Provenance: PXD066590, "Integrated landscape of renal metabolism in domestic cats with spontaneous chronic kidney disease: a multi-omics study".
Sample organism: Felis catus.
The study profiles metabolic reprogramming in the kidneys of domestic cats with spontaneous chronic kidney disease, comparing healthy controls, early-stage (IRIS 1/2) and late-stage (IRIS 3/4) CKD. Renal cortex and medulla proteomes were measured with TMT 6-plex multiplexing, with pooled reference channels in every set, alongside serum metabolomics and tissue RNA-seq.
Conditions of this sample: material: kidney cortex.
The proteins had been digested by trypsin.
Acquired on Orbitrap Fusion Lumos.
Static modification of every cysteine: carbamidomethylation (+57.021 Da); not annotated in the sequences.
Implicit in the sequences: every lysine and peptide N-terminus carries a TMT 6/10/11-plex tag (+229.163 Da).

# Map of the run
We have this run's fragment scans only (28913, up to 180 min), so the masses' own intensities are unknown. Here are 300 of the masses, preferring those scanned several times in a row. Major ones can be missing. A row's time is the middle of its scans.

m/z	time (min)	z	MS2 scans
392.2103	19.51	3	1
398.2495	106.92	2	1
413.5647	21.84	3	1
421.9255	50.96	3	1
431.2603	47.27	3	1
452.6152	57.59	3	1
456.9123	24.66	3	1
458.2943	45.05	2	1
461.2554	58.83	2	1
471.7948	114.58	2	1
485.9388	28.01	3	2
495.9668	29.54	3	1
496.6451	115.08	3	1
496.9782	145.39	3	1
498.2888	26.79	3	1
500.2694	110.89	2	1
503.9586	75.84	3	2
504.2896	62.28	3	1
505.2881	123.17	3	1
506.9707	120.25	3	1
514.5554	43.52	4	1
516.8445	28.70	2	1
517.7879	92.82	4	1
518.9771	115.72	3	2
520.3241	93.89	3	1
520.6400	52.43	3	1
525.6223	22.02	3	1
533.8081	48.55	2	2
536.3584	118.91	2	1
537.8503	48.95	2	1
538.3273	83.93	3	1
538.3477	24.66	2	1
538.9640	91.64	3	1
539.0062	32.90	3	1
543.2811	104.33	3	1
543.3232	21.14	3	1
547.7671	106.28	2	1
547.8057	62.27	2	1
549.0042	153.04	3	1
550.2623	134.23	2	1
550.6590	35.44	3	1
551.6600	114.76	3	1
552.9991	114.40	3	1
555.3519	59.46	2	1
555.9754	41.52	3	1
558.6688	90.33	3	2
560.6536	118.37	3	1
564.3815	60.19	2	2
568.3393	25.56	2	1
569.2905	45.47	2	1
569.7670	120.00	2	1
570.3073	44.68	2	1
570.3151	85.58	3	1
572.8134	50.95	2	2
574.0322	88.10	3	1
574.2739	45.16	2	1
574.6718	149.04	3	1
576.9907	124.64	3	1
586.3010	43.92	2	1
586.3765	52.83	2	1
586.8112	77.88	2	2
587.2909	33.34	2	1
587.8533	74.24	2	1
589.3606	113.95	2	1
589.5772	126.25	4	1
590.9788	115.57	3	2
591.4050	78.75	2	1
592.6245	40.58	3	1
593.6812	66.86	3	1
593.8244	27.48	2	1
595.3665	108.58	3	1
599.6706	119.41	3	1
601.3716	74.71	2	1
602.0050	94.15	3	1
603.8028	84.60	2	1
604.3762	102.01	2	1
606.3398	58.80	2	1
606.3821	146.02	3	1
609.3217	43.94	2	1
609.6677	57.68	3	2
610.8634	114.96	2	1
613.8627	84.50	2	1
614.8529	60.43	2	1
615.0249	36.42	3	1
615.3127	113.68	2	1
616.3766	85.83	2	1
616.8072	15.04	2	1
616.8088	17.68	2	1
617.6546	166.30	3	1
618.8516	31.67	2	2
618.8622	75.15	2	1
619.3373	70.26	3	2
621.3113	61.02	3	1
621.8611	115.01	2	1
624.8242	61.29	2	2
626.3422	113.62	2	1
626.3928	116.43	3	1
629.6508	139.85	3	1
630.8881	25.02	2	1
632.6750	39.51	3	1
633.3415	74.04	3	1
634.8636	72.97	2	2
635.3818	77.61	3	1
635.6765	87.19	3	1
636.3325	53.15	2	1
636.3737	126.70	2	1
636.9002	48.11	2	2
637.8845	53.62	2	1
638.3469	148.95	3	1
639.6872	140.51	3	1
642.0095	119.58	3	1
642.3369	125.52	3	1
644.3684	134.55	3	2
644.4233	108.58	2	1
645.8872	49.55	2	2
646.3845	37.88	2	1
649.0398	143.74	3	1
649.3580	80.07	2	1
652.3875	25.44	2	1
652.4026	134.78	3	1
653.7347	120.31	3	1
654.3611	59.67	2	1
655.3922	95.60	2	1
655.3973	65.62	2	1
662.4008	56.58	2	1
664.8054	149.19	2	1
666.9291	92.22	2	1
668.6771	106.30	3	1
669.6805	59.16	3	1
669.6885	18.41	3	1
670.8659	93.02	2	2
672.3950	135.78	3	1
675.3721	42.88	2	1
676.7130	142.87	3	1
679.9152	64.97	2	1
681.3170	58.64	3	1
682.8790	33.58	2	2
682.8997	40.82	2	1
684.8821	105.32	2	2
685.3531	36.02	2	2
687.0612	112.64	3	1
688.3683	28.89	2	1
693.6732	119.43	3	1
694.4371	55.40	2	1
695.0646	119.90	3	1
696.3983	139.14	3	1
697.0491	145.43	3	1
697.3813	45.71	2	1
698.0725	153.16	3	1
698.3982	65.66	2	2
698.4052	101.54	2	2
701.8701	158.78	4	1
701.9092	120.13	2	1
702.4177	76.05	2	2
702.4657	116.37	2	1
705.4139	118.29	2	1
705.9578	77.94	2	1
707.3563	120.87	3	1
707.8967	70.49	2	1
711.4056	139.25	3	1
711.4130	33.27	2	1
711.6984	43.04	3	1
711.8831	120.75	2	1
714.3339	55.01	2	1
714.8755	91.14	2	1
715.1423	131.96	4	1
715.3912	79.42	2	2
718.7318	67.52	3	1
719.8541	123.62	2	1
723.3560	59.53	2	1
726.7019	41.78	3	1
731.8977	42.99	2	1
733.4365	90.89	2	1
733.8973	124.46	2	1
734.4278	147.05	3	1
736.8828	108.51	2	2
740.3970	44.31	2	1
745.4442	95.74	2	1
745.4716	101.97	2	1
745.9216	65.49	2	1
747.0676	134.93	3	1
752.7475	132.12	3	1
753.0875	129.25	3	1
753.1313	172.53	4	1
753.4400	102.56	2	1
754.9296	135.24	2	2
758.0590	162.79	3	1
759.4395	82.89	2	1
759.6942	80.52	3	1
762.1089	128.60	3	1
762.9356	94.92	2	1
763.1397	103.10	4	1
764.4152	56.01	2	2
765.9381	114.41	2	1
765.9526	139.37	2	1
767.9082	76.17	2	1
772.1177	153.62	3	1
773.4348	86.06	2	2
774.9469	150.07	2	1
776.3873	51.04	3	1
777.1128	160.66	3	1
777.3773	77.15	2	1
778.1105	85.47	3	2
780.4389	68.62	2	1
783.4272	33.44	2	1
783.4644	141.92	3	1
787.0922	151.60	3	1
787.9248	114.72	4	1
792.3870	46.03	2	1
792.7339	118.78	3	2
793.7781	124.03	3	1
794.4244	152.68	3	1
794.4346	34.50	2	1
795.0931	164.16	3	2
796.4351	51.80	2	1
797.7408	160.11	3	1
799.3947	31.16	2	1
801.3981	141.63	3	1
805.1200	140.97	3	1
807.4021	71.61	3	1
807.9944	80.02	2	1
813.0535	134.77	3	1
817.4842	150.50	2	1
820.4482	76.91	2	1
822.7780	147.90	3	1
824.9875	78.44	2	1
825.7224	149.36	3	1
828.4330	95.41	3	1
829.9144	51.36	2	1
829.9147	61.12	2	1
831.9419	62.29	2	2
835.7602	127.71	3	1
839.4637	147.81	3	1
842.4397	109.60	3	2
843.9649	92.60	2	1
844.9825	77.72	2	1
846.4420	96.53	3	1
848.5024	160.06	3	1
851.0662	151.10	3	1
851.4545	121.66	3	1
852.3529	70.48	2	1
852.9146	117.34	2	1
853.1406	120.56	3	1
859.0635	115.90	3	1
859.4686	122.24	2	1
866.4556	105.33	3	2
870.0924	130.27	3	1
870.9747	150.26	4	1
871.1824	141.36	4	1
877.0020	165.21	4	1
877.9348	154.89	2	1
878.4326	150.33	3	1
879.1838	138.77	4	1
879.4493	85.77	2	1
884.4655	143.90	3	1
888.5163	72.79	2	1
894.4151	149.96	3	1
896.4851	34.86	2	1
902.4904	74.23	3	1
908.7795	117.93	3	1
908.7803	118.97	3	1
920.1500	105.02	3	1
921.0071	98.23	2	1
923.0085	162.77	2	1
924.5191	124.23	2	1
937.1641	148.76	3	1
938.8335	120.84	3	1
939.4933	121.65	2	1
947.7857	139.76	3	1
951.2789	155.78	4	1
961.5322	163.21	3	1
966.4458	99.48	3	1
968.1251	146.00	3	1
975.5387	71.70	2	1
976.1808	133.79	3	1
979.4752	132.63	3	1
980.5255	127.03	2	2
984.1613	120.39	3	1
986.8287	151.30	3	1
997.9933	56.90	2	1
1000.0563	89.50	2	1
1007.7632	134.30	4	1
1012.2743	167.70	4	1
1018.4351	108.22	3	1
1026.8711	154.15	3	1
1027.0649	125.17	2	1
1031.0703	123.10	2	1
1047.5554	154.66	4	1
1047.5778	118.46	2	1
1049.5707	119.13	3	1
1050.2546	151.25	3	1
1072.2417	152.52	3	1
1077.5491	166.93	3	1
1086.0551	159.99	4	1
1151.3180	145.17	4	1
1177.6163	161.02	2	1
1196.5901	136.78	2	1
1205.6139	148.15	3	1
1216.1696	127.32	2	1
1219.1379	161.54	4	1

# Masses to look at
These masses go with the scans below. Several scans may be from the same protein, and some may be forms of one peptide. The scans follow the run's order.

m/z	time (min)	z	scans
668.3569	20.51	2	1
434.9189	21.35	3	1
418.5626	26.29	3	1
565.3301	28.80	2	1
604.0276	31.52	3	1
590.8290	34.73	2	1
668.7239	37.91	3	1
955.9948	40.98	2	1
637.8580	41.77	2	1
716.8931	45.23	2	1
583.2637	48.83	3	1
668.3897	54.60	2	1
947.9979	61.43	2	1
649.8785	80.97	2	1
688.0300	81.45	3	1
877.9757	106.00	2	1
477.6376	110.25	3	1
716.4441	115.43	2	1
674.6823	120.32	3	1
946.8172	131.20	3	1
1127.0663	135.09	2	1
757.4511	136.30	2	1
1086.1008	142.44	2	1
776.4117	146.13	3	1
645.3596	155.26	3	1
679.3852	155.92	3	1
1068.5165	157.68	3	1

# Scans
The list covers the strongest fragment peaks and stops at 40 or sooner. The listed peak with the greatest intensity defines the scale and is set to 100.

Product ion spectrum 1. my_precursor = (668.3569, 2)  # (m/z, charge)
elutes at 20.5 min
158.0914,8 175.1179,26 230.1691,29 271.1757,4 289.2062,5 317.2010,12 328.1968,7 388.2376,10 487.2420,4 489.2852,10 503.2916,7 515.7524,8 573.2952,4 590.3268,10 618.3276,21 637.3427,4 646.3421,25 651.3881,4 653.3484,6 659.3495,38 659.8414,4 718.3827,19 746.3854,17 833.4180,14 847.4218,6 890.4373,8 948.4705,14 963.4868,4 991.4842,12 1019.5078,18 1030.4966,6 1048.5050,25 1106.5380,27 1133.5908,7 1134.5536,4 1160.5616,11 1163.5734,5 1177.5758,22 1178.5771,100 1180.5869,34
Labelled peaks:
175.1179 → y1+ +R
503.2916 → y5+
590.3268 → y6+ +S
718.3827 → y7+ +Q
847.4218 → y8+ +E
948.4705 → y9+ +T
1019.5078 → y10+ +A
317.2010 → b1+ +S
388.2376 → b2+ +A
489.2852 → b3+ +T
618.3276 → b4+ +E
746.3854 → b5+ +Q
833.4180 → b6+ +S
890.4373 → b7+ +G
991.4842 → b8+ +T
1048.5050 → b9+ +G
158.0914 → y1-NH3+
271.1757 → y2-NH3+
328.1968 → y3-NH3+
573.2952 → y6-NH3+
1030.4966 → b9-H2O+
289.2062 → a1+
963.4868 → a8+
659.3495 → precursor-H2O++
659.8414 → precursor-NH3++
230.1691 → cleaved tag
Best candidate: SATEQSGTGIR (99%)

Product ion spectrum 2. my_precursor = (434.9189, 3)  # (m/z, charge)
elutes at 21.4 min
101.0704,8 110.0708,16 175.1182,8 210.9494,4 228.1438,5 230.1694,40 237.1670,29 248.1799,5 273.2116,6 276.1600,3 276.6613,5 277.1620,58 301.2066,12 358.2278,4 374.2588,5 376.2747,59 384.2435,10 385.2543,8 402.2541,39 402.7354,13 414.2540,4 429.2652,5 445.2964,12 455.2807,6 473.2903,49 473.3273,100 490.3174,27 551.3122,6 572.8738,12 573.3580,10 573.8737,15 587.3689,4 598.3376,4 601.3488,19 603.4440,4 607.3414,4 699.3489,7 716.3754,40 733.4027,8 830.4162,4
Labelled peaks:
376.2747 → y1+ +K
473.3273 → y2+ +P
237.1670 → y2++
587.3689 → y3+ +N
301.2066 → b1+ +A
402.2541 → b2+ +T
473.2903 → b3+ +A
601.3488 → b4+ +Q
716.3754 → b5+ +D
830.4162 → b6+ +N
384.2435 → b2-H2O+
455.2807 → b3-H2O+
699.3489 → b5-NH3+
273.2116 → a1+
374.2588 → a2+
445.2964 → a3+
573.3580 → a4+
101.0704 → imm Q
230.1694 → cleaved tag
Best candidate: ATAQDNPK (99%)

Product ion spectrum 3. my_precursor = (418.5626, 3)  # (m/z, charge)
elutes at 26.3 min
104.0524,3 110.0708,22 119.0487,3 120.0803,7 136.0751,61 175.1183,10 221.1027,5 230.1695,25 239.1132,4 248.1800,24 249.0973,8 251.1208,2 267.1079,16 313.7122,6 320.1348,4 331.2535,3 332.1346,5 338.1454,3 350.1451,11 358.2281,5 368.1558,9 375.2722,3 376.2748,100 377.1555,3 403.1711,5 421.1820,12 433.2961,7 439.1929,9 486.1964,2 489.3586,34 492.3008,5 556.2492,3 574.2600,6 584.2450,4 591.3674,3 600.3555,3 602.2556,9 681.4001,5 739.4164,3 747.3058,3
Labelled peaks: -
Best candidate: unidentified

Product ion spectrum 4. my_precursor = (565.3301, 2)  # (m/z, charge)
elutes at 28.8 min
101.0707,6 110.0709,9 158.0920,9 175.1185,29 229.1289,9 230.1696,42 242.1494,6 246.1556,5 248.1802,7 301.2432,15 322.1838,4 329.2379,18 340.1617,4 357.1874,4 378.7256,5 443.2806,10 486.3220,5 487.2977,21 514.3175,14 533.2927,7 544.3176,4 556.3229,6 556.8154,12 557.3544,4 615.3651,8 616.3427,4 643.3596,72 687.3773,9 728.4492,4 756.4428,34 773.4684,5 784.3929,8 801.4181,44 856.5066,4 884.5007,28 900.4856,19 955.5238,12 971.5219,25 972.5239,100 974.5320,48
Labelled peaks:
175.1185 → y1+ +R
246.1556 → y2+ +A
487.2977 → y4+ +LQ
616.3427 → y5+ +E
687.3773 → y6+ +A
801.4181 → y7+ +N
329.2379 → b1+ +V
443.2806 → b2+ +N
514.3175 → b3+ +A
643.3596 → b4+ +E
756.4428 → b5+ +L
884.5007 → b6+ +Q
158.0920 → y1-NH3+
229.1289 → y2-NH3+
357.1874 → y3-NH3+
784.3929 → y7-NH3+
301.2432 → a1+
486.3220 → a3+
615.3651 → a4+
728.4492 → a5+
856.5066 → a6+
556.3229 → precursor-H2O++
556.8154 → precursor-NH3++
242.1494 → int(LQ)
101.0707 → imm Q
230.1696 → cleaved tag
Best candidate: VNAELQAR (99%)

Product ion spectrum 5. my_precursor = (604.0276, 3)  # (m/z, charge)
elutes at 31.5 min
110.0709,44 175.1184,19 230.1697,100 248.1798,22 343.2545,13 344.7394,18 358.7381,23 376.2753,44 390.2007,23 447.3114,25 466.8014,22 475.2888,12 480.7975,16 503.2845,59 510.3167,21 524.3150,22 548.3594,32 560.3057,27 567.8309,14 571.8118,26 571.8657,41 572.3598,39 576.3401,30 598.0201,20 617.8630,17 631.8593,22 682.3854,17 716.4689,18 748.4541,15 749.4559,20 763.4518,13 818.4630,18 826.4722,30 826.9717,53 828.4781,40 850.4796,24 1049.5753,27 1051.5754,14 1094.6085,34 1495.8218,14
Labelled peaks:
376.2753 → y1+ +K
447.3114 → y2+ +A
548.3594 → y3+ +T
763.4518 → y5+ +SQ
850.4796 → y6+ +S
1094.6085 → y8+ +PF
716.4689 → b2+ +KE
358.7381 → b2++
480.7975 → b4++ +PF
524.3150 → b5++ +S
567.8309 → b6++ +S
631.8593 → b7++ +Q
682.3854 → b8++ +T
598.0201 → precursor-H2O+++
230.1697 → cleaved tag
Best candidate: KEPFSSQTAK (99%)

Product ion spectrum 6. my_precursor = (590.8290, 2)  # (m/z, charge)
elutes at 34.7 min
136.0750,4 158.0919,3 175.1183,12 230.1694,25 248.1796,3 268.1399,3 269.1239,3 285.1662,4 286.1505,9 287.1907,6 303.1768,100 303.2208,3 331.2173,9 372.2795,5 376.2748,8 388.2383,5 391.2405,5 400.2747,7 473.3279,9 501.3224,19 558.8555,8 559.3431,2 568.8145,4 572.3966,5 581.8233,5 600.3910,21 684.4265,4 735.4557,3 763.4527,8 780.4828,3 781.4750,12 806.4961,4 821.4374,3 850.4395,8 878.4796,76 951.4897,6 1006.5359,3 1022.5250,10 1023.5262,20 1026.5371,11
Labelled peaks:
175.1183 → y1+ +R
303.1768 → y2+ +Q
850.4395 → y7+
331.2173 → b1+ +T
388.2383 → b2+ +G
501.3224 → b3+ +L
600.3910 → b4+ +V
763.4527 → b5+ +Y
878.4796 → b6+ +D
1006.5359 → b7+ +Q
158.0919 → y1-NH3+
285.1662 → y2-H2O+
286.1505 → y2-NH3+
303.2208 → a1+
473.3279 → a3+
572.3966 → a4+
735.4557 → a5+
581.8233 → precursor-H2O++
136.0750 → imm Y
230.1694 → cleaved tag
Best candidate: TGLVYDQR (99%)

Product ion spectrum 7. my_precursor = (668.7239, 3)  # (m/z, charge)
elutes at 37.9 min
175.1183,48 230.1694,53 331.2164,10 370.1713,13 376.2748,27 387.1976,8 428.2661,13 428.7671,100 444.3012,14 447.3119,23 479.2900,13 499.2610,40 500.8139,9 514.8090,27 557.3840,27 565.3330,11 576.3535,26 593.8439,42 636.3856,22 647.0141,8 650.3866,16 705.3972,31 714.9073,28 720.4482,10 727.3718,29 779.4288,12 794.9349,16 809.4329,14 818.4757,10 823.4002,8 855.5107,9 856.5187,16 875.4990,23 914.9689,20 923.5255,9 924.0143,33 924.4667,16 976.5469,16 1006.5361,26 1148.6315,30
Labelled peaks:
376.2748 → y1+ +K
447.3119 → y2+ +A
576.3535 → y3+ +E
705.3972 → y4+ +E
818.4757 → y5+ +L
875.4990 → y6+ +G
976.5469 → y7+ +T
1148.6315 → y9+ +TA
856.5187 → b4+
428.7671 → b4++
479.2900 → b5++ +T
514.8090 → b6++ +A
565.3330 → b7++ +T
593.8439 → b8++ +G
650.3866 → b9++ +L
714.9073 → b10++ +E
779.4288 → b11++ +E
230.1694 → cleaved tag
Best candidate: KGPDTATGLEEAK (99%)

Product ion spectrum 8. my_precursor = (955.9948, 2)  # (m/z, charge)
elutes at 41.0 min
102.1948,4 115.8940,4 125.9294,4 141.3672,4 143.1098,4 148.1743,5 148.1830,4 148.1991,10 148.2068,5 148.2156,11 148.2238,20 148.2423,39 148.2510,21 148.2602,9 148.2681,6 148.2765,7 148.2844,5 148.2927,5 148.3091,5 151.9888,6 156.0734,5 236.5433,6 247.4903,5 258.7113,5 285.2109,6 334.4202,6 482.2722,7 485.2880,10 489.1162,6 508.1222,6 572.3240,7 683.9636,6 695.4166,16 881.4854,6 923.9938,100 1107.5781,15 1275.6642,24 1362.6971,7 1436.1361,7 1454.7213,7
Labelled peaks:
695.4166 → y6+
881.4854 → y8+ +GE
1107.5781 → y10+ +PE
1275.6642 → y12+ +PA
1362.6971 → y13+ +S
482.2722 → y4-NH3+
485.2880 → b3-CH4SO+
572.3240 → b4-CH4SO+
923.9938 → precursor-CH4SO++
Best candidate: M(ox)ATSPAPEGEPVPQVR (90%)

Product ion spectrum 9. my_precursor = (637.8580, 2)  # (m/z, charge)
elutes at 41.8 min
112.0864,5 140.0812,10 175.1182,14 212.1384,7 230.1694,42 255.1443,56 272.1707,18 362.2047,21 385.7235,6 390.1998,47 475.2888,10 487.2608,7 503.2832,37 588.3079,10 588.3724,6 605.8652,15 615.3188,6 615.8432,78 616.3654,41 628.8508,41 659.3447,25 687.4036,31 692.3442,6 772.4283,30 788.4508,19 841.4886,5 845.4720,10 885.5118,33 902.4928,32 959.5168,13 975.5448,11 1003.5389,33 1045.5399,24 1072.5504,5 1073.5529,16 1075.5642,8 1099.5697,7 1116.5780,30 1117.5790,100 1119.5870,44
Labelled peaks:
175.1182 → y1+ +R
272.1707 → y2+ +P
487.2608 → y5+ +GGT
588.3079 → y6+ +T
659.3447 → y7+ +A
772.4283 → y8+ +L
885.5118 → y9+ +L
390.1998 → b1+ +C
503.2832 → b2+ +L
616.3654 → b3+ +L
687.4036 → b4+ +A
788.4508 → b5+ +T
845.4720 → b6+ +G
902.4928 → b7+ +G
1003.5389 → b8+ +T
255.1443 → y2-NH3+
362.2047 → a1+
475.2888 → a2+
588.3724 → a3+
975.5448 → a8+
628.8508 → precursor-H2O++
112.0864 → imm R-NH3
230.1694 → cleaved tag
Best candidate: CLLATGGTPR (99%)

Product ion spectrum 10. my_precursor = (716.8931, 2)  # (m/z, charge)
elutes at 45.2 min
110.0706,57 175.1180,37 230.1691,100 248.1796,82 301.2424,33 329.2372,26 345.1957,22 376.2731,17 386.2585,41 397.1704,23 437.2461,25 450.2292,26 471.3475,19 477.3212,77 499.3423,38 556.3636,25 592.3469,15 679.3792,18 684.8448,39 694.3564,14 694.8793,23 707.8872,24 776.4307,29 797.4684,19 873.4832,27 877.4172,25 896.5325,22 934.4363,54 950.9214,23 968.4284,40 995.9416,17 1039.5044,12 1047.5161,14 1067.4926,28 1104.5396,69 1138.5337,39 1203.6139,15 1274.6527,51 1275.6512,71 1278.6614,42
Labelled peaks:
175.1180 → y1+ +R
877.4172 → y8+
934.4363 → y9+ +G
1047.5161 → y10+ +I
1104.5396 → y11+ +G
329.2372 → b1+ +V
386.2585 → b2+ +G
499.3423 → b3+ +I
556.3636 → b4+ +G
797.4684 → b7+ +PGS
896.5325 → b8+ +V
301.2424 → a1+
471.3475 → a3+
707.8872 → precursor-H2O++
230.1691 → cleaved tag
Best candidate: VGIGPGSVCTTR (99%)

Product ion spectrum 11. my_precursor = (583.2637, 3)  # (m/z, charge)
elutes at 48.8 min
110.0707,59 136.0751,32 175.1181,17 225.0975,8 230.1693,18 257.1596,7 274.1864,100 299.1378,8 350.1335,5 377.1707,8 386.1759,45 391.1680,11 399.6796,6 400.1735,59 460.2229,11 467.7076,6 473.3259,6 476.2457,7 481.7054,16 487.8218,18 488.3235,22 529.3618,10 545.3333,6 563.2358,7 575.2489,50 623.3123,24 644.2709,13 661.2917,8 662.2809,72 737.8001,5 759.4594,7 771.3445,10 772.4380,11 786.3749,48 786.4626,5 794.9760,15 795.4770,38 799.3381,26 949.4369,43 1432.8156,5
Labelled peaks:
175.1181 → y1+ +R
274.1864 → y2+ +V
476.2457 → y4+ +SD
623.3123 → y5+ +F
786.3749 → y6+ +Y
949.4369 → y7+ +Y
460.2229 → b2+ +DN(deam)
575.2489 → b3+ +D
662.2809 → b4+ +S
799.3381 → b5+ +H
400.1735 → b5++
481.7054 → b6++ +Y
563.2358 → b7++ +Y
737.8001 → b10++ +FSD
257.1596 → y2-NH3+
644.2709 → b4-H2O+
391.1680 → b5-H2O++
771.3445 → a5+
225.0975 → int(SH)
350.1335 → int(FSD)
110.0707 → imm H
136.0751 → imm Y
230.1693 → cleaved tag
Best candidate: DN(deam)DSHYYFSDVR (95%)

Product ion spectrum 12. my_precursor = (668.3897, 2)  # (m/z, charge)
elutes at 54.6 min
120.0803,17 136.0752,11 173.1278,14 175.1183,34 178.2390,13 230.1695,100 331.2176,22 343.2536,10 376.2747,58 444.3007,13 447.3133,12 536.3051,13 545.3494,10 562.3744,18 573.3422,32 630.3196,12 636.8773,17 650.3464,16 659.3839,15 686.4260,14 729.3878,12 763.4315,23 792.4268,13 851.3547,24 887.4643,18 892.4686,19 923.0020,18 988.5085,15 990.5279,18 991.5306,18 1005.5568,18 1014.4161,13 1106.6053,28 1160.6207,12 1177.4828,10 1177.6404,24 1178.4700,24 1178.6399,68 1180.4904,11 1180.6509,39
Labelled peaks:
376.2747 → y1+ +K
536.3051 → y2+ +C
650.3464 → y3+ +N
763.4315 → y4+ +L
892.4686 → y5+ +E
1005.5568 → y6+ +L
331.2176 → b1+ +T
444.3007 → b2+ +L
573.3422 → b3+ +E
686.4260 → b4+ +L
545.3494 → a3+
659.3839 → precursor-H2O++
230.1695 → cleaved tag
Best candidate: TLELNCK (99%)

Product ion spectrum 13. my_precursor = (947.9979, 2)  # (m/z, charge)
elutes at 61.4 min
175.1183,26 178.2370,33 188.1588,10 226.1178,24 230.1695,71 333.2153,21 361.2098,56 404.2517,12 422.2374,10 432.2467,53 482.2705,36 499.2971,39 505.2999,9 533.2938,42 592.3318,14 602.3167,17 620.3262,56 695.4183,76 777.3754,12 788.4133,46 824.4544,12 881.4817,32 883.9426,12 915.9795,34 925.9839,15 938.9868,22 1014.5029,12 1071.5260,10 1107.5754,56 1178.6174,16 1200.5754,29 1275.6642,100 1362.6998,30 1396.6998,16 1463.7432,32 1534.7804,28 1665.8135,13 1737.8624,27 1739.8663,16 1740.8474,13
Against scan 8, this peptide measures about 15.99 Da lighter. Shared peaks include that scan's y6+, y8+, y10+, y12+ and y13+.
Labelled peaks:
175.1183 → y1+ +R
499.2971 → y4+ +PQV
695.4183 → y6+ +PV
824.4544 → y7+ +E
881.4817 → y8+ +G
1107.5754 → y10+ +PE
1178.6174 → y11+ +A
1275.6642 → y12+ +P
1362.6998 → y13+ +S
1463.7432 → y14+ +T
1534.7804 → y15+ +A
361.2098 → b1+ +M
432.2467 → b2+ +A
533.2938 → b3+ +T
620.3262 → b4+ +S
788.4133 → b6+ +PA
1014.5029 → b8+ +PE
1071.5260 → b9+ +G
1200.5754 → b10+ +E
1396.6998 → b12+ +PV
482.2705 → y4-NH3+
602.3167 → b4-H2O+
333.2153 → a1+
404.2517 → a2+
505.2999 → a3+
592.3318 → a4+
938.9868 → precursor-H2O++
226.1178 → int(PQ)
422.2374 → int(PVPQ)
230.1695 → cleaved tag
Best candidate: MATSPAPEGEPVPQVR (99%)

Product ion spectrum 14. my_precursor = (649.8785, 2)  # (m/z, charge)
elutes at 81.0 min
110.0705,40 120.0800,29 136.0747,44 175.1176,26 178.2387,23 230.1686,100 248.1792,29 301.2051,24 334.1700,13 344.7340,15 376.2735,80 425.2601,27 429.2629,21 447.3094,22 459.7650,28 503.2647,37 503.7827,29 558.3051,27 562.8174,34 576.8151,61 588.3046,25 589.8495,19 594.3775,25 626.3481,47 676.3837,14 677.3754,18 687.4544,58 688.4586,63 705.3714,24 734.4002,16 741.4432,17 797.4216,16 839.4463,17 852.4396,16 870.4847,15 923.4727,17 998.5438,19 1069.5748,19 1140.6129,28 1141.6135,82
Labelled peaks:
376.2735 → y1+ +K
447.3094 → y2+ +A
594.3775 → y3+ +F
741.4432 → y4+ +F
870.4847 → y5+ +E
998.5438 → y6+ +Q
301.2051 → b1+ +A
429.2629 → b2+ +Q
558.3051 → b3+ +E
705.3714 → b4+ +F
852.4396 → b5+ +F
923.4727 → b6+ +A
677.3754 → a4+
120.0800 → imm F
230.1686 → cleaved tag
Best candidate: AQEFFAK (99%)

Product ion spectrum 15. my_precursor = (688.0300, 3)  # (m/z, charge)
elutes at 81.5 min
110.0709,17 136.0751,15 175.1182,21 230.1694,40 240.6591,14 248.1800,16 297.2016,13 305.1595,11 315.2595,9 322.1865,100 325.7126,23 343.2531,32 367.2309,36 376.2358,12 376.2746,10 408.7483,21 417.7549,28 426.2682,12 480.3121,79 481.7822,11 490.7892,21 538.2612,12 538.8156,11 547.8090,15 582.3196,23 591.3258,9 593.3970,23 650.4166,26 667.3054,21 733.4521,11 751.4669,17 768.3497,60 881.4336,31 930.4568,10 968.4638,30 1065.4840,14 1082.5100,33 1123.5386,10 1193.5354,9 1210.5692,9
Labelled peaks:
175.1182 → y1+ +R
322.1865 → y2+ +F
538.2612 → y4+ +TD
667.3054 → y5+ +E
768.3497 → y6+ +T
881.4336 → y7+ +L
968.4638 → y8+ +S
1082.5100 → y9+ +N
1210.5692 → y10+ +Q
343.2531 → b1+ +L
480.3121 → b2+ +H
240.6591 → b2++
593.3970 → b3+ +L
297.2016 → b3++
650.4166 → b4+ +G
325.7126 → b4++
751.4669 → b5+ +T
376.2358 → b5++
490.7892 → b7++ +TQ
547.8090 → b8++ +N
591.3258 → b9++ +S
305.1595 → y2-NH3+
1065.4840 → y9-NH3+
1193.5354 → y10-NH3+
733.4521 → b5-H2O+
367.2309 → b5-H2O++
417.7549 → b6-H2O++
481.7822 → b7-H2O++
582.3196 → b9-H2O++
315.2595 → a1+
110.0709 → imm H
230.1694 → cleaved tag
Best candidate: LHLGTTQNSLTETDFR (99%)

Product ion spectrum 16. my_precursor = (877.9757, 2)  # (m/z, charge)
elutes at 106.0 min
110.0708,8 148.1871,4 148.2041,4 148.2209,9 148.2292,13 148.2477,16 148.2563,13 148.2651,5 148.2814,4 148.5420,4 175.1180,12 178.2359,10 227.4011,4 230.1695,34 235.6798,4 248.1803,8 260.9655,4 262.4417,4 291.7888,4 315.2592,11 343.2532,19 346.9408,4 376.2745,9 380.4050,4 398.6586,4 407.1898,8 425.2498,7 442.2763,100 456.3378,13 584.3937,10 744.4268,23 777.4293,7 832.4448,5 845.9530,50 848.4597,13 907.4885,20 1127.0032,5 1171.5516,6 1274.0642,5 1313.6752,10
Labelled peaks:
175.1180 → y1+ +R
442.2763 → y4+ +PAV
848.4597 → y8+
1171.5516 → y10+ +CY
343.2532 → b1+ +L
456.3378 → b2+ +L
584.3937 → b3+ +Q
744.4268 → b4+ +C
907.4885 → b5+ +Y
1313.6752 → b9+
425.2498 → y4-NH3+
315.2592 → a1+
407.1898 → int(PPPD)
230.1695 → cleaved tag
Best candidate: LLQCYPPPDPAVR (99%)

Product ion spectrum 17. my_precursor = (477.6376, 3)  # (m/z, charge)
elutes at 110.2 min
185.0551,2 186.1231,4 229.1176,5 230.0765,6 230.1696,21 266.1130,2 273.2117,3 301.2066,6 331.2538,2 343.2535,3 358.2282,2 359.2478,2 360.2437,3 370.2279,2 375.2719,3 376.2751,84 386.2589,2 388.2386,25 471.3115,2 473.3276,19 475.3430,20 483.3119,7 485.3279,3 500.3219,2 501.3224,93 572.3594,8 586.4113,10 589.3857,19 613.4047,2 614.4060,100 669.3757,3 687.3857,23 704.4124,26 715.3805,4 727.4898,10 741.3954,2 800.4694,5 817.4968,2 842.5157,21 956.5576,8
Labelled peaks:
376.2751 → y1+ +K
475.3430 → y2+ +V
589.3857 → y3+ +N
704.4124 → y4+ +D
817.4968 → y5+ +I
301.2066 → b1+ +A
388.2386 → b2+ +S
501.3224 → b3+ +L
614.4060 → b4+ +L
727.4898 → b5+ +I
842.5157 → b6+ +D
956.5576 → b7+ +N
359.2478 → y1-NH3+
572.3594 → y3-NH3+
687.3857 → y4-NH3+
800.4694 → y5-NH3+
370.2279 → b2-H2O+
483.3119 → b3-H2O+
273.2117 → a1+
360.2437 → a2+
473.3276 → a3+
586.4113 → a4+
229.1176 → int(ID)
230.0765 → int(DN)
230.1696 → cleaved tag
Best candidate: ASLLIDNVK (99%)

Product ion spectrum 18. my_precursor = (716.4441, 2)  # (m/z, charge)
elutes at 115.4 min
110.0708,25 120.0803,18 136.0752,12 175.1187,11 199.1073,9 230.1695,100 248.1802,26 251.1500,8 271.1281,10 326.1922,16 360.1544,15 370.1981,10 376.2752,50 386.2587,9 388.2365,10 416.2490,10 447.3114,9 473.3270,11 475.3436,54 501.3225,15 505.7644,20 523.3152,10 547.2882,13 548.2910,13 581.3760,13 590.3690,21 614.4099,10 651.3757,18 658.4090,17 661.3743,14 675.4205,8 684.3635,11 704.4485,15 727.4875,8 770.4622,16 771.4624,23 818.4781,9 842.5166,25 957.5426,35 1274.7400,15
Against scan 17, this peptide measures about 0.98 Da heavier. Recurring here: that scan's b2+, b3+, b4+, b5+, b6+, y1+ and y2+. Moved by the same mass: that scan's b7+ to 957.5426, y3+ to 590.3690, y5+ to 818.4781.
Labelled peaks:
376.2752 → y1+ +K
475.3436 → y2+ +V
590.3690 → y3+ +N(deam)
818.4781 → y5+ +ID
388.2365 → b2+ +AS
501.3225 → b3+ +L
614.4099 → b4+ +L
727.4875 → b5+ +I
842.5166 → b6+ +D
957.5426 → b7+ +N(deam)
473.3270 → a3+
230.1695 → cleaved tag
Best candidate: ASLLIDN(deam)VK (99%)

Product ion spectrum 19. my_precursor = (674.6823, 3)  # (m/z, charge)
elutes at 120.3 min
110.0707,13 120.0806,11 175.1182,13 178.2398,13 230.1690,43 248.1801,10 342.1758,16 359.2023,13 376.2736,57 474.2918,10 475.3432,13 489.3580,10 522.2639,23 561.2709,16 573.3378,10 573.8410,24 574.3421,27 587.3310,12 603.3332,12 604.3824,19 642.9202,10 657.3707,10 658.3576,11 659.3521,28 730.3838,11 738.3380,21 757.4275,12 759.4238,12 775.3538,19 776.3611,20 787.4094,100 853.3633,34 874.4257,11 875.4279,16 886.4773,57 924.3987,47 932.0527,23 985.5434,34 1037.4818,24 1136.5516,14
Labelled peaks:
175.1182 → y1+ +R
359.2023 → y3+ +PS
522.2639 → y4+ +Y
738.3380 → y6+ +SE
853.3633 → y7+ +D
924.3987 → y8+ +A
1037.4818 → y9+ +I
1136.5516 → y10+ +V
659.3521 → b4+
730.3838 → b5+ +A
787.4094 → b6+ +G
886.4773 → b7+ +V
985.5434 → b8+ +V
342.1758 → y3-NH3+
230.1690 → cleaved tag
Best candidate: NDSLAGVVIADSEYPSR (99%)

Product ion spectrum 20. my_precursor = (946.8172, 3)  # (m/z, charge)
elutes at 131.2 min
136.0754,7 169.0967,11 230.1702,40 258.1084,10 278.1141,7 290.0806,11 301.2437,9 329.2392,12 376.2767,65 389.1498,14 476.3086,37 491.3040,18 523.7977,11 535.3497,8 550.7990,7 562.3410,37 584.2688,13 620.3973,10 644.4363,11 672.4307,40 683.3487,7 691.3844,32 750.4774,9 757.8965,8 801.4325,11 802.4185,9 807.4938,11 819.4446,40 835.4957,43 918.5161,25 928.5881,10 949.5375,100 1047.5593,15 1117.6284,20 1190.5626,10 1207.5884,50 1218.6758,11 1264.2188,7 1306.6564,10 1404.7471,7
Labelled peaks:
376.2767 → y1+ +K
491.3040 → y2+ +D
562.3410 → y3+ +A
691.3844 → y4+ +E
819.4446 → y5+ +Q
918.5161 → y6+ +V
1047.5593 → y7+ +E
1207.5884 → y8+ +C
1306.6564 → y9+ +V
329.2392 → b1+ +V
476.3086 → b2+ +F
672.4307 → b4+ +PV
835.4957 → b5+ +Y
949.5375 → b6+ +N
1117.6284 → b8+ +PA
1218.6758 → b9+ +T
1404.7471 → b11+ +GE
801.4325 → y5-H2O+
802.4185 → y5-NH3+
1190.5626 → y8-NH3+
301.2437 → a1+
644.4363 → a4+
807.4938 → a5+
169.0967 → int(PA)
258.1084 → int(EQ)
278.1141 → int(YN)
290.0806 → int(CE)
389.1498 → int(VCE)
584.2688 → int(PATGEQ)
136.0754 → imm Y
230.1702 → cleaved tag
Best candidate: VFPVYNPATGEQVCEVQEADK (99%)

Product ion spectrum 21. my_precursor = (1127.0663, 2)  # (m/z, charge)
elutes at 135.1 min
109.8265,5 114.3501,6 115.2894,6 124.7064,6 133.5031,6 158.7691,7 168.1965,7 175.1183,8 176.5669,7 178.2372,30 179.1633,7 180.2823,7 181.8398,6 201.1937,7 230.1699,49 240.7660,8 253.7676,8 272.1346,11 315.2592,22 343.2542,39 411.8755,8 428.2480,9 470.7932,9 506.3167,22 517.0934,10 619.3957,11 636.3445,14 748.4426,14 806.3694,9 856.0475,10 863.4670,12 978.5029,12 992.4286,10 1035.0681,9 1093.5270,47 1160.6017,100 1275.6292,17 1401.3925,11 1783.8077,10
Labelled peaks:
175.1183 → y1+ +R
636.3445 → y5+
1160.6017 → y10+
1275.6292 → y11+ +D
343.2542 → b1+ +L
506.3167 → b2+ +Y
619.3957 → b3+ +L
748.4426 → b4+ +E
863.4670 → b5+ +D
978.5029 → b6+ +D
1093.5270 → b7+ +D
272.1346 → y2-NH3+
315.2592 → a1+
230.1699 → cleaved tag
Best candidate: LYLEDDDPVQAEAYINR (99%)

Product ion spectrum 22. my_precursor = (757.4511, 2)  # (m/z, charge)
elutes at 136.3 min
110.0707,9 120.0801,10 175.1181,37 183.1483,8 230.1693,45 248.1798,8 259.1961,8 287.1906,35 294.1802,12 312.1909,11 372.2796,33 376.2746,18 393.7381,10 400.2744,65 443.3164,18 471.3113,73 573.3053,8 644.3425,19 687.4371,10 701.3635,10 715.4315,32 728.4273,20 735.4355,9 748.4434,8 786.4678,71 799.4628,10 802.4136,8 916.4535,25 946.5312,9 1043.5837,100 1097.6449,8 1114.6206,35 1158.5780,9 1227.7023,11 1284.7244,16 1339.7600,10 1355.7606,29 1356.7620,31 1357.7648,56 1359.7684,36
Labelled peaks:
175.1181 → y1+ +R
728.4273 → y6+
799.4628 → y7+ +A
946.5312 → y8+ +F
1043.5837 → y9+ +P
1114.6206 → y10+ +A
1227.7023 → y11+ +L
287.1906 → b1+ +G
400.2744 → b2+ +L
471.3113 → b3+ +A
715.4315 → b5+ +PF
786.4678 → b6+ +A
1097.6449 → b9+ +PIT
259.1961 → a1+
372.2796 → a2+
443.3164 → a3+
687.4371 → a5+
748.4434 → precursor-H2O++
294.1802 → int(PIT-H2O)
312.1909 → int(PIT)
120.0801 → imm F
230.1693 → cleaved tag
Best candidate: GLAPFAPITLER (99%)

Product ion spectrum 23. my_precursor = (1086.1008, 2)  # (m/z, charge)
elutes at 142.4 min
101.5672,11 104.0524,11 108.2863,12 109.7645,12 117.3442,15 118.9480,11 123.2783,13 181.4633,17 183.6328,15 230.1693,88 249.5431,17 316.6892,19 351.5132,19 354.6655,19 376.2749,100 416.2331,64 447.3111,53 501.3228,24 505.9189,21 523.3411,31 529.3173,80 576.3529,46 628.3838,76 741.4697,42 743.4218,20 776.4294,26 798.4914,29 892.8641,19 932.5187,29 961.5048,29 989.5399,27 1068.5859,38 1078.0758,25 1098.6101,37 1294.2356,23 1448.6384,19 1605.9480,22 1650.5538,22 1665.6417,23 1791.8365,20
Labelled peaks:
376.2749 → y1+ +K
523.3411 → y2+ +F
743.4218 → y4+ +GY
961.5048 → y6+ +SM
416.2331 → b2+ +GE
529.3173 → b3+ +I
628.3838 → b4+ +V
741.4697 → b5+ +I
798.4914 → b6+ +G
501.3228 → a3+
104.0524 → imm M
230.1693 → cleaved tag
Best candidate: GEIVIGGQNISMGYFK (99%)

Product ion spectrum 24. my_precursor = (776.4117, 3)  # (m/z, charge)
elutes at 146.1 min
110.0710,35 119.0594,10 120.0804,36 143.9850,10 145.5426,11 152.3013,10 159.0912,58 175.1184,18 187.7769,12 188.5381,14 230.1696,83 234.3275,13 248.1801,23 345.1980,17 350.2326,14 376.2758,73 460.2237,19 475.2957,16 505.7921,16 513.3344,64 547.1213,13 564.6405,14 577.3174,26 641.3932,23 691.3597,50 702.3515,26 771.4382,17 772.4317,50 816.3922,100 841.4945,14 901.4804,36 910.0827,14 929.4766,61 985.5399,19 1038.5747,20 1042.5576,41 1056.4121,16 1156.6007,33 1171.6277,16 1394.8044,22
Labelled peaks: -
Best candidate: no reliable match

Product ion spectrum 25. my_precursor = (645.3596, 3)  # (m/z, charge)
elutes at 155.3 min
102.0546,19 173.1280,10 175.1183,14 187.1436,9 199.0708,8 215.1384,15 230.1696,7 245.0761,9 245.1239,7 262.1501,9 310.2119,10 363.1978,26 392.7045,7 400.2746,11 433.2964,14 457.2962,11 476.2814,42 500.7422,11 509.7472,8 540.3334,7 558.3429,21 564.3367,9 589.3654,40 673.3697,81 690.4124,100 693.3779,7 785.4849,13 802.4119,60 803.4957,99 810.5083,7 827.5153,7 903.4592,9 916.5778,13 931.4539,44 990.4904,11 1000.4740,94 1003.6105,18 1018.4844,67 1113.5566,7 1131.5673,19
Labelled peaks:
175.1183 → y1+ +R
262.1501 → y2+ +S
363.1978 → y3+ +T
476.2814 → y4+ +L
589.3654 → y5+ +L
690.4124 → y6+ +T
803.4957 → y7+ +L
916.5778 → y8+ +I
1003.6105 → y9+ +S
400.2746 → b2+ +GL
457.2962 → b3+ +G
558.3429 → b4+ +T
673.3697 → b5+ +D
802.4119 → b6+ +E
931.4539 → b7+ +E
1018.4844 → b8+ +S
1131.5673 → b9+ +I
245.1239 → y2-NH3+
785.4849 → y7-H2O+
540.3334 → b4-H2O+
1000.4740 → b8-H2O+
1113.5566 → b9-H2O+
903.4592 → a7+
990.4904 → a8+
187.1436 → int(LT-CO)
215.1384 → int(LT)
245.0761 → int(DE)
102.0546 → imm E
230.1696 → cleaved tag
Best candidate: GLGTDEESILTLLTSR (99%)

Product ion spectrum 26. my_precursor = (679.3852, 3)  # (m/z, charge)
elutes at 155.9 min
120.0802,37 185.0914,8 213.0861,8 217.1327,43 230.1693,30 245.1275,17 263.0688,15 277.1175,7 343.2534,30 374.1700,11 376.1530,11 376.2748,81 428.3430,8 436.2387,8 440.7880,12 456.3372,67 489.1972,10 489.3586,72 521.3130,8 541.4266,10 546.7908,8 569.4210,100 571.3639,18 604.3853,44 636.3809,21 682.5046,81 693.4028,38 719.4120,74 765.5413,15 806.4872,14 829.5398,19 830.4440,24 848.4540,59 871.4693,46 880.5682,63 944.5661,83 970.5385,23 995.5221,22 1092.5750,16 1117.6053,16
Labelled peaks:
376.2748 → y1+ +K
489.3586 → y2+ +L
604.3853 → y3+ +D
719.4120 → y4+ +D
848.4540 → y5+ +E
995.5221 → y6+ +F
1092.5750 → y7+ +P
546.7908 → y7++
343.2534 → b1+ +L
456.3372 → b2+ +I
569.4210 → b3+ +I
682.5046 → b4+ +L
829.5398 → b5+ +M(ox)
944.5661 → b6+ +D
830.4440 → y5-H2O+
765.5413 → b5-CH4SO+
880.5682 → b6-CH4SO+
428.3430 → a2+
541.4266 → a3+
185.0914 → int(DP-CO)
213.0861 → int(DP)
217.1327 → int(PF-CO)
245.1275 → int(PF)
263.0688 → int(M(ox)D)
277.1175 → int(FE)
374.1700 → int(PFE)
376.1530 → int(LM(ox)D)
489.1972 → int(DPFE)
120.0802 → imm F
230.1693 → cleaved tag
Best candidate: LIILM(ox)DPFEDDLK (99%)
Likely interfering peptide: DLLGQDVFLIGPPGPLR [z=3] - b3+ 571.3639, y6+ 636.3809, y7+ 693.4028, y8+ 806.4872, b6+ 871.4693, b7+ 970.5385, b8+ 1117.6053

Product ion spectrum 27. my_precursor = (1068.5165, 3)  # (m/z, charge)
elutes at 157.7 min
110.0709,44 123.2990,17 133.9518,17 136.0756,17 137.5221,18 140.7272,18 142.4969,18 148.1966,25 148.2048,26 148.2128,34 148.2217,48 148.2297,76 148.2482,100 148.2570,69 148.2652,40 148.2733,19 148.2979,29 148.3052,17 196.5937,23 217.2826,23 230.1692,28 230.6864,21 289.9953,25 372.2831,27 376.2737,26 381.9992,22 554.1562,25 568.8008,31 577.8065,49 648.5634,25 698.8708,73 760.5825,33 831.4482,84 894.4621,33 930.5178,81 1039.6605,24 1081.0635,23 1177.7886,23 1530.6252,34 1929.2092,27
Labelled peaks:
831.4482 → b5+
930.5178 → b6+ +V
577.8065 → b8++ +HS
698.8708 → b10++ +LE
894.4621 → b13++ +YID
568.8008 → b8-H2O++
110.0709 → imm H
136.0756 → imm Y
230.1692 → cleaved tag
Best candidate: DELMLVHSLEYIDLMETTQYMNER selected as M+1 (55%)

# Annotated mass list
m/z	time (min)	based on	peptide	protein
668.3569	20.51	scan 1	SATEQSGTGIR	AIFM1
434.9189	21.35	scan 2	ATAQDNPK	AIFM1
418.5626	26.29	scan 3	unknown	-
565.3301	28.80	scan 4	VNAELQAR	AIFM1
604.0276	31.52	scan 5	KEPFSSQTAK	WDR91
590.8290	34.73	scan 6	TGLVYDQR	HDAC6
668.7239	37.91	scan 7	KGPDTATGLEEAK	AP2A2
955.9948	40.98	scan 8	M(ox)ATSPAPEGEPVPQVR	AIFM1
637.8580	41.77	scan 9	CLLATGGTPR	AIFM1
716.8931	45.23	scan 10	VGIGPGSVCTTR	GMPR2
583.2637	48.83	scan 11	DN(deam)DSHYYFSDVR	ACSL5
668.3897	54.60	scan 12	TLELNCK	HDAC6
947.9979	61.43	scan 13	MATSPAPEGEPVPQVR	AIFM1
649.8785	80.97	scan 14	AQEFFAK	WDR91
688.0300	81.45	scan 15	LHLGTTQNSLTETDFR	VPS4B
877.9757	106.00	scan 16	LLQCYPPPDPAVR	AP2A2
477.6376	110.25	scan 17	ASLLIDNVK	ACSL5
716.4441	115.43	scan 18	ASLLIDN(deam)VK	ACSL5
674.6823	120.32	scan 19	NDSLAGVVIADSEYPSR	YKT6
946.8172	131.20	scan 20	VFPVYNPATGEQVCEVQEADK	ALDH1A1
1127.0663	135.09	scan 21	LYLEDDDPVQAEAYINR	COPS4
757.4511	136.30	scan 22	GLAPFAPITLER	AGT
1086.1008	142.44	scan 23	GEIVIGGQNISMGYFK	ACSL4
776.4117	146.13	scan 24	unknown	-
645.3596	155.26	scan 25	GLGTDEESILTLLTSR	ANXA5
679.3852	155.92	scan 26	LIILM(ox)DPFEDDLK	ACSL5
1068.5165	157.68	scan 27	DELMLVHSLEYIDLMETTQYMNER selected as M+1 (uncertain)	HDAC6, if the peptide is right

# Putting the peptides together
- Scans 1, 2, 4, 8, 9 and 13: 5 peptides of Apoptosis inducing factor mitochondria associated 1 (AIFM1, A0ABI7W2A8). These scans cover residues 129-144, 273-282, 440-447 and 528-546 of its 630 residues.
- Scans 5 and 14: 2 peptides of WD repeat-containing protein 91 (WDR91, A0ABI7WWP8). These scans cover residues 108-114 and 291-300 of its 746 residues.
- Scans 6 and 12: 2 peptides of Histone deacetylase domain-containing protein (HDAC6, A0ABI7WAT4). These scans cover residues 523-530 and 1020-1026 of its 1181 residues. Scan 27 may belong here too.
- Scans 7 and 16: 2 peptides of AP-2 complex subunit alpha (AP2A2, A0ABI7W592). These scans cover residues 264-276 and 619-631 of its 935 residues.
- Scans 11, 17, 18 and 26: 3 peptides of Long-chain-fatty-acid--CoA ligase (ACSL5, A0ABI7W132). These scans cover residues 117-128, 244-252 and 261-273 of its 736 residues.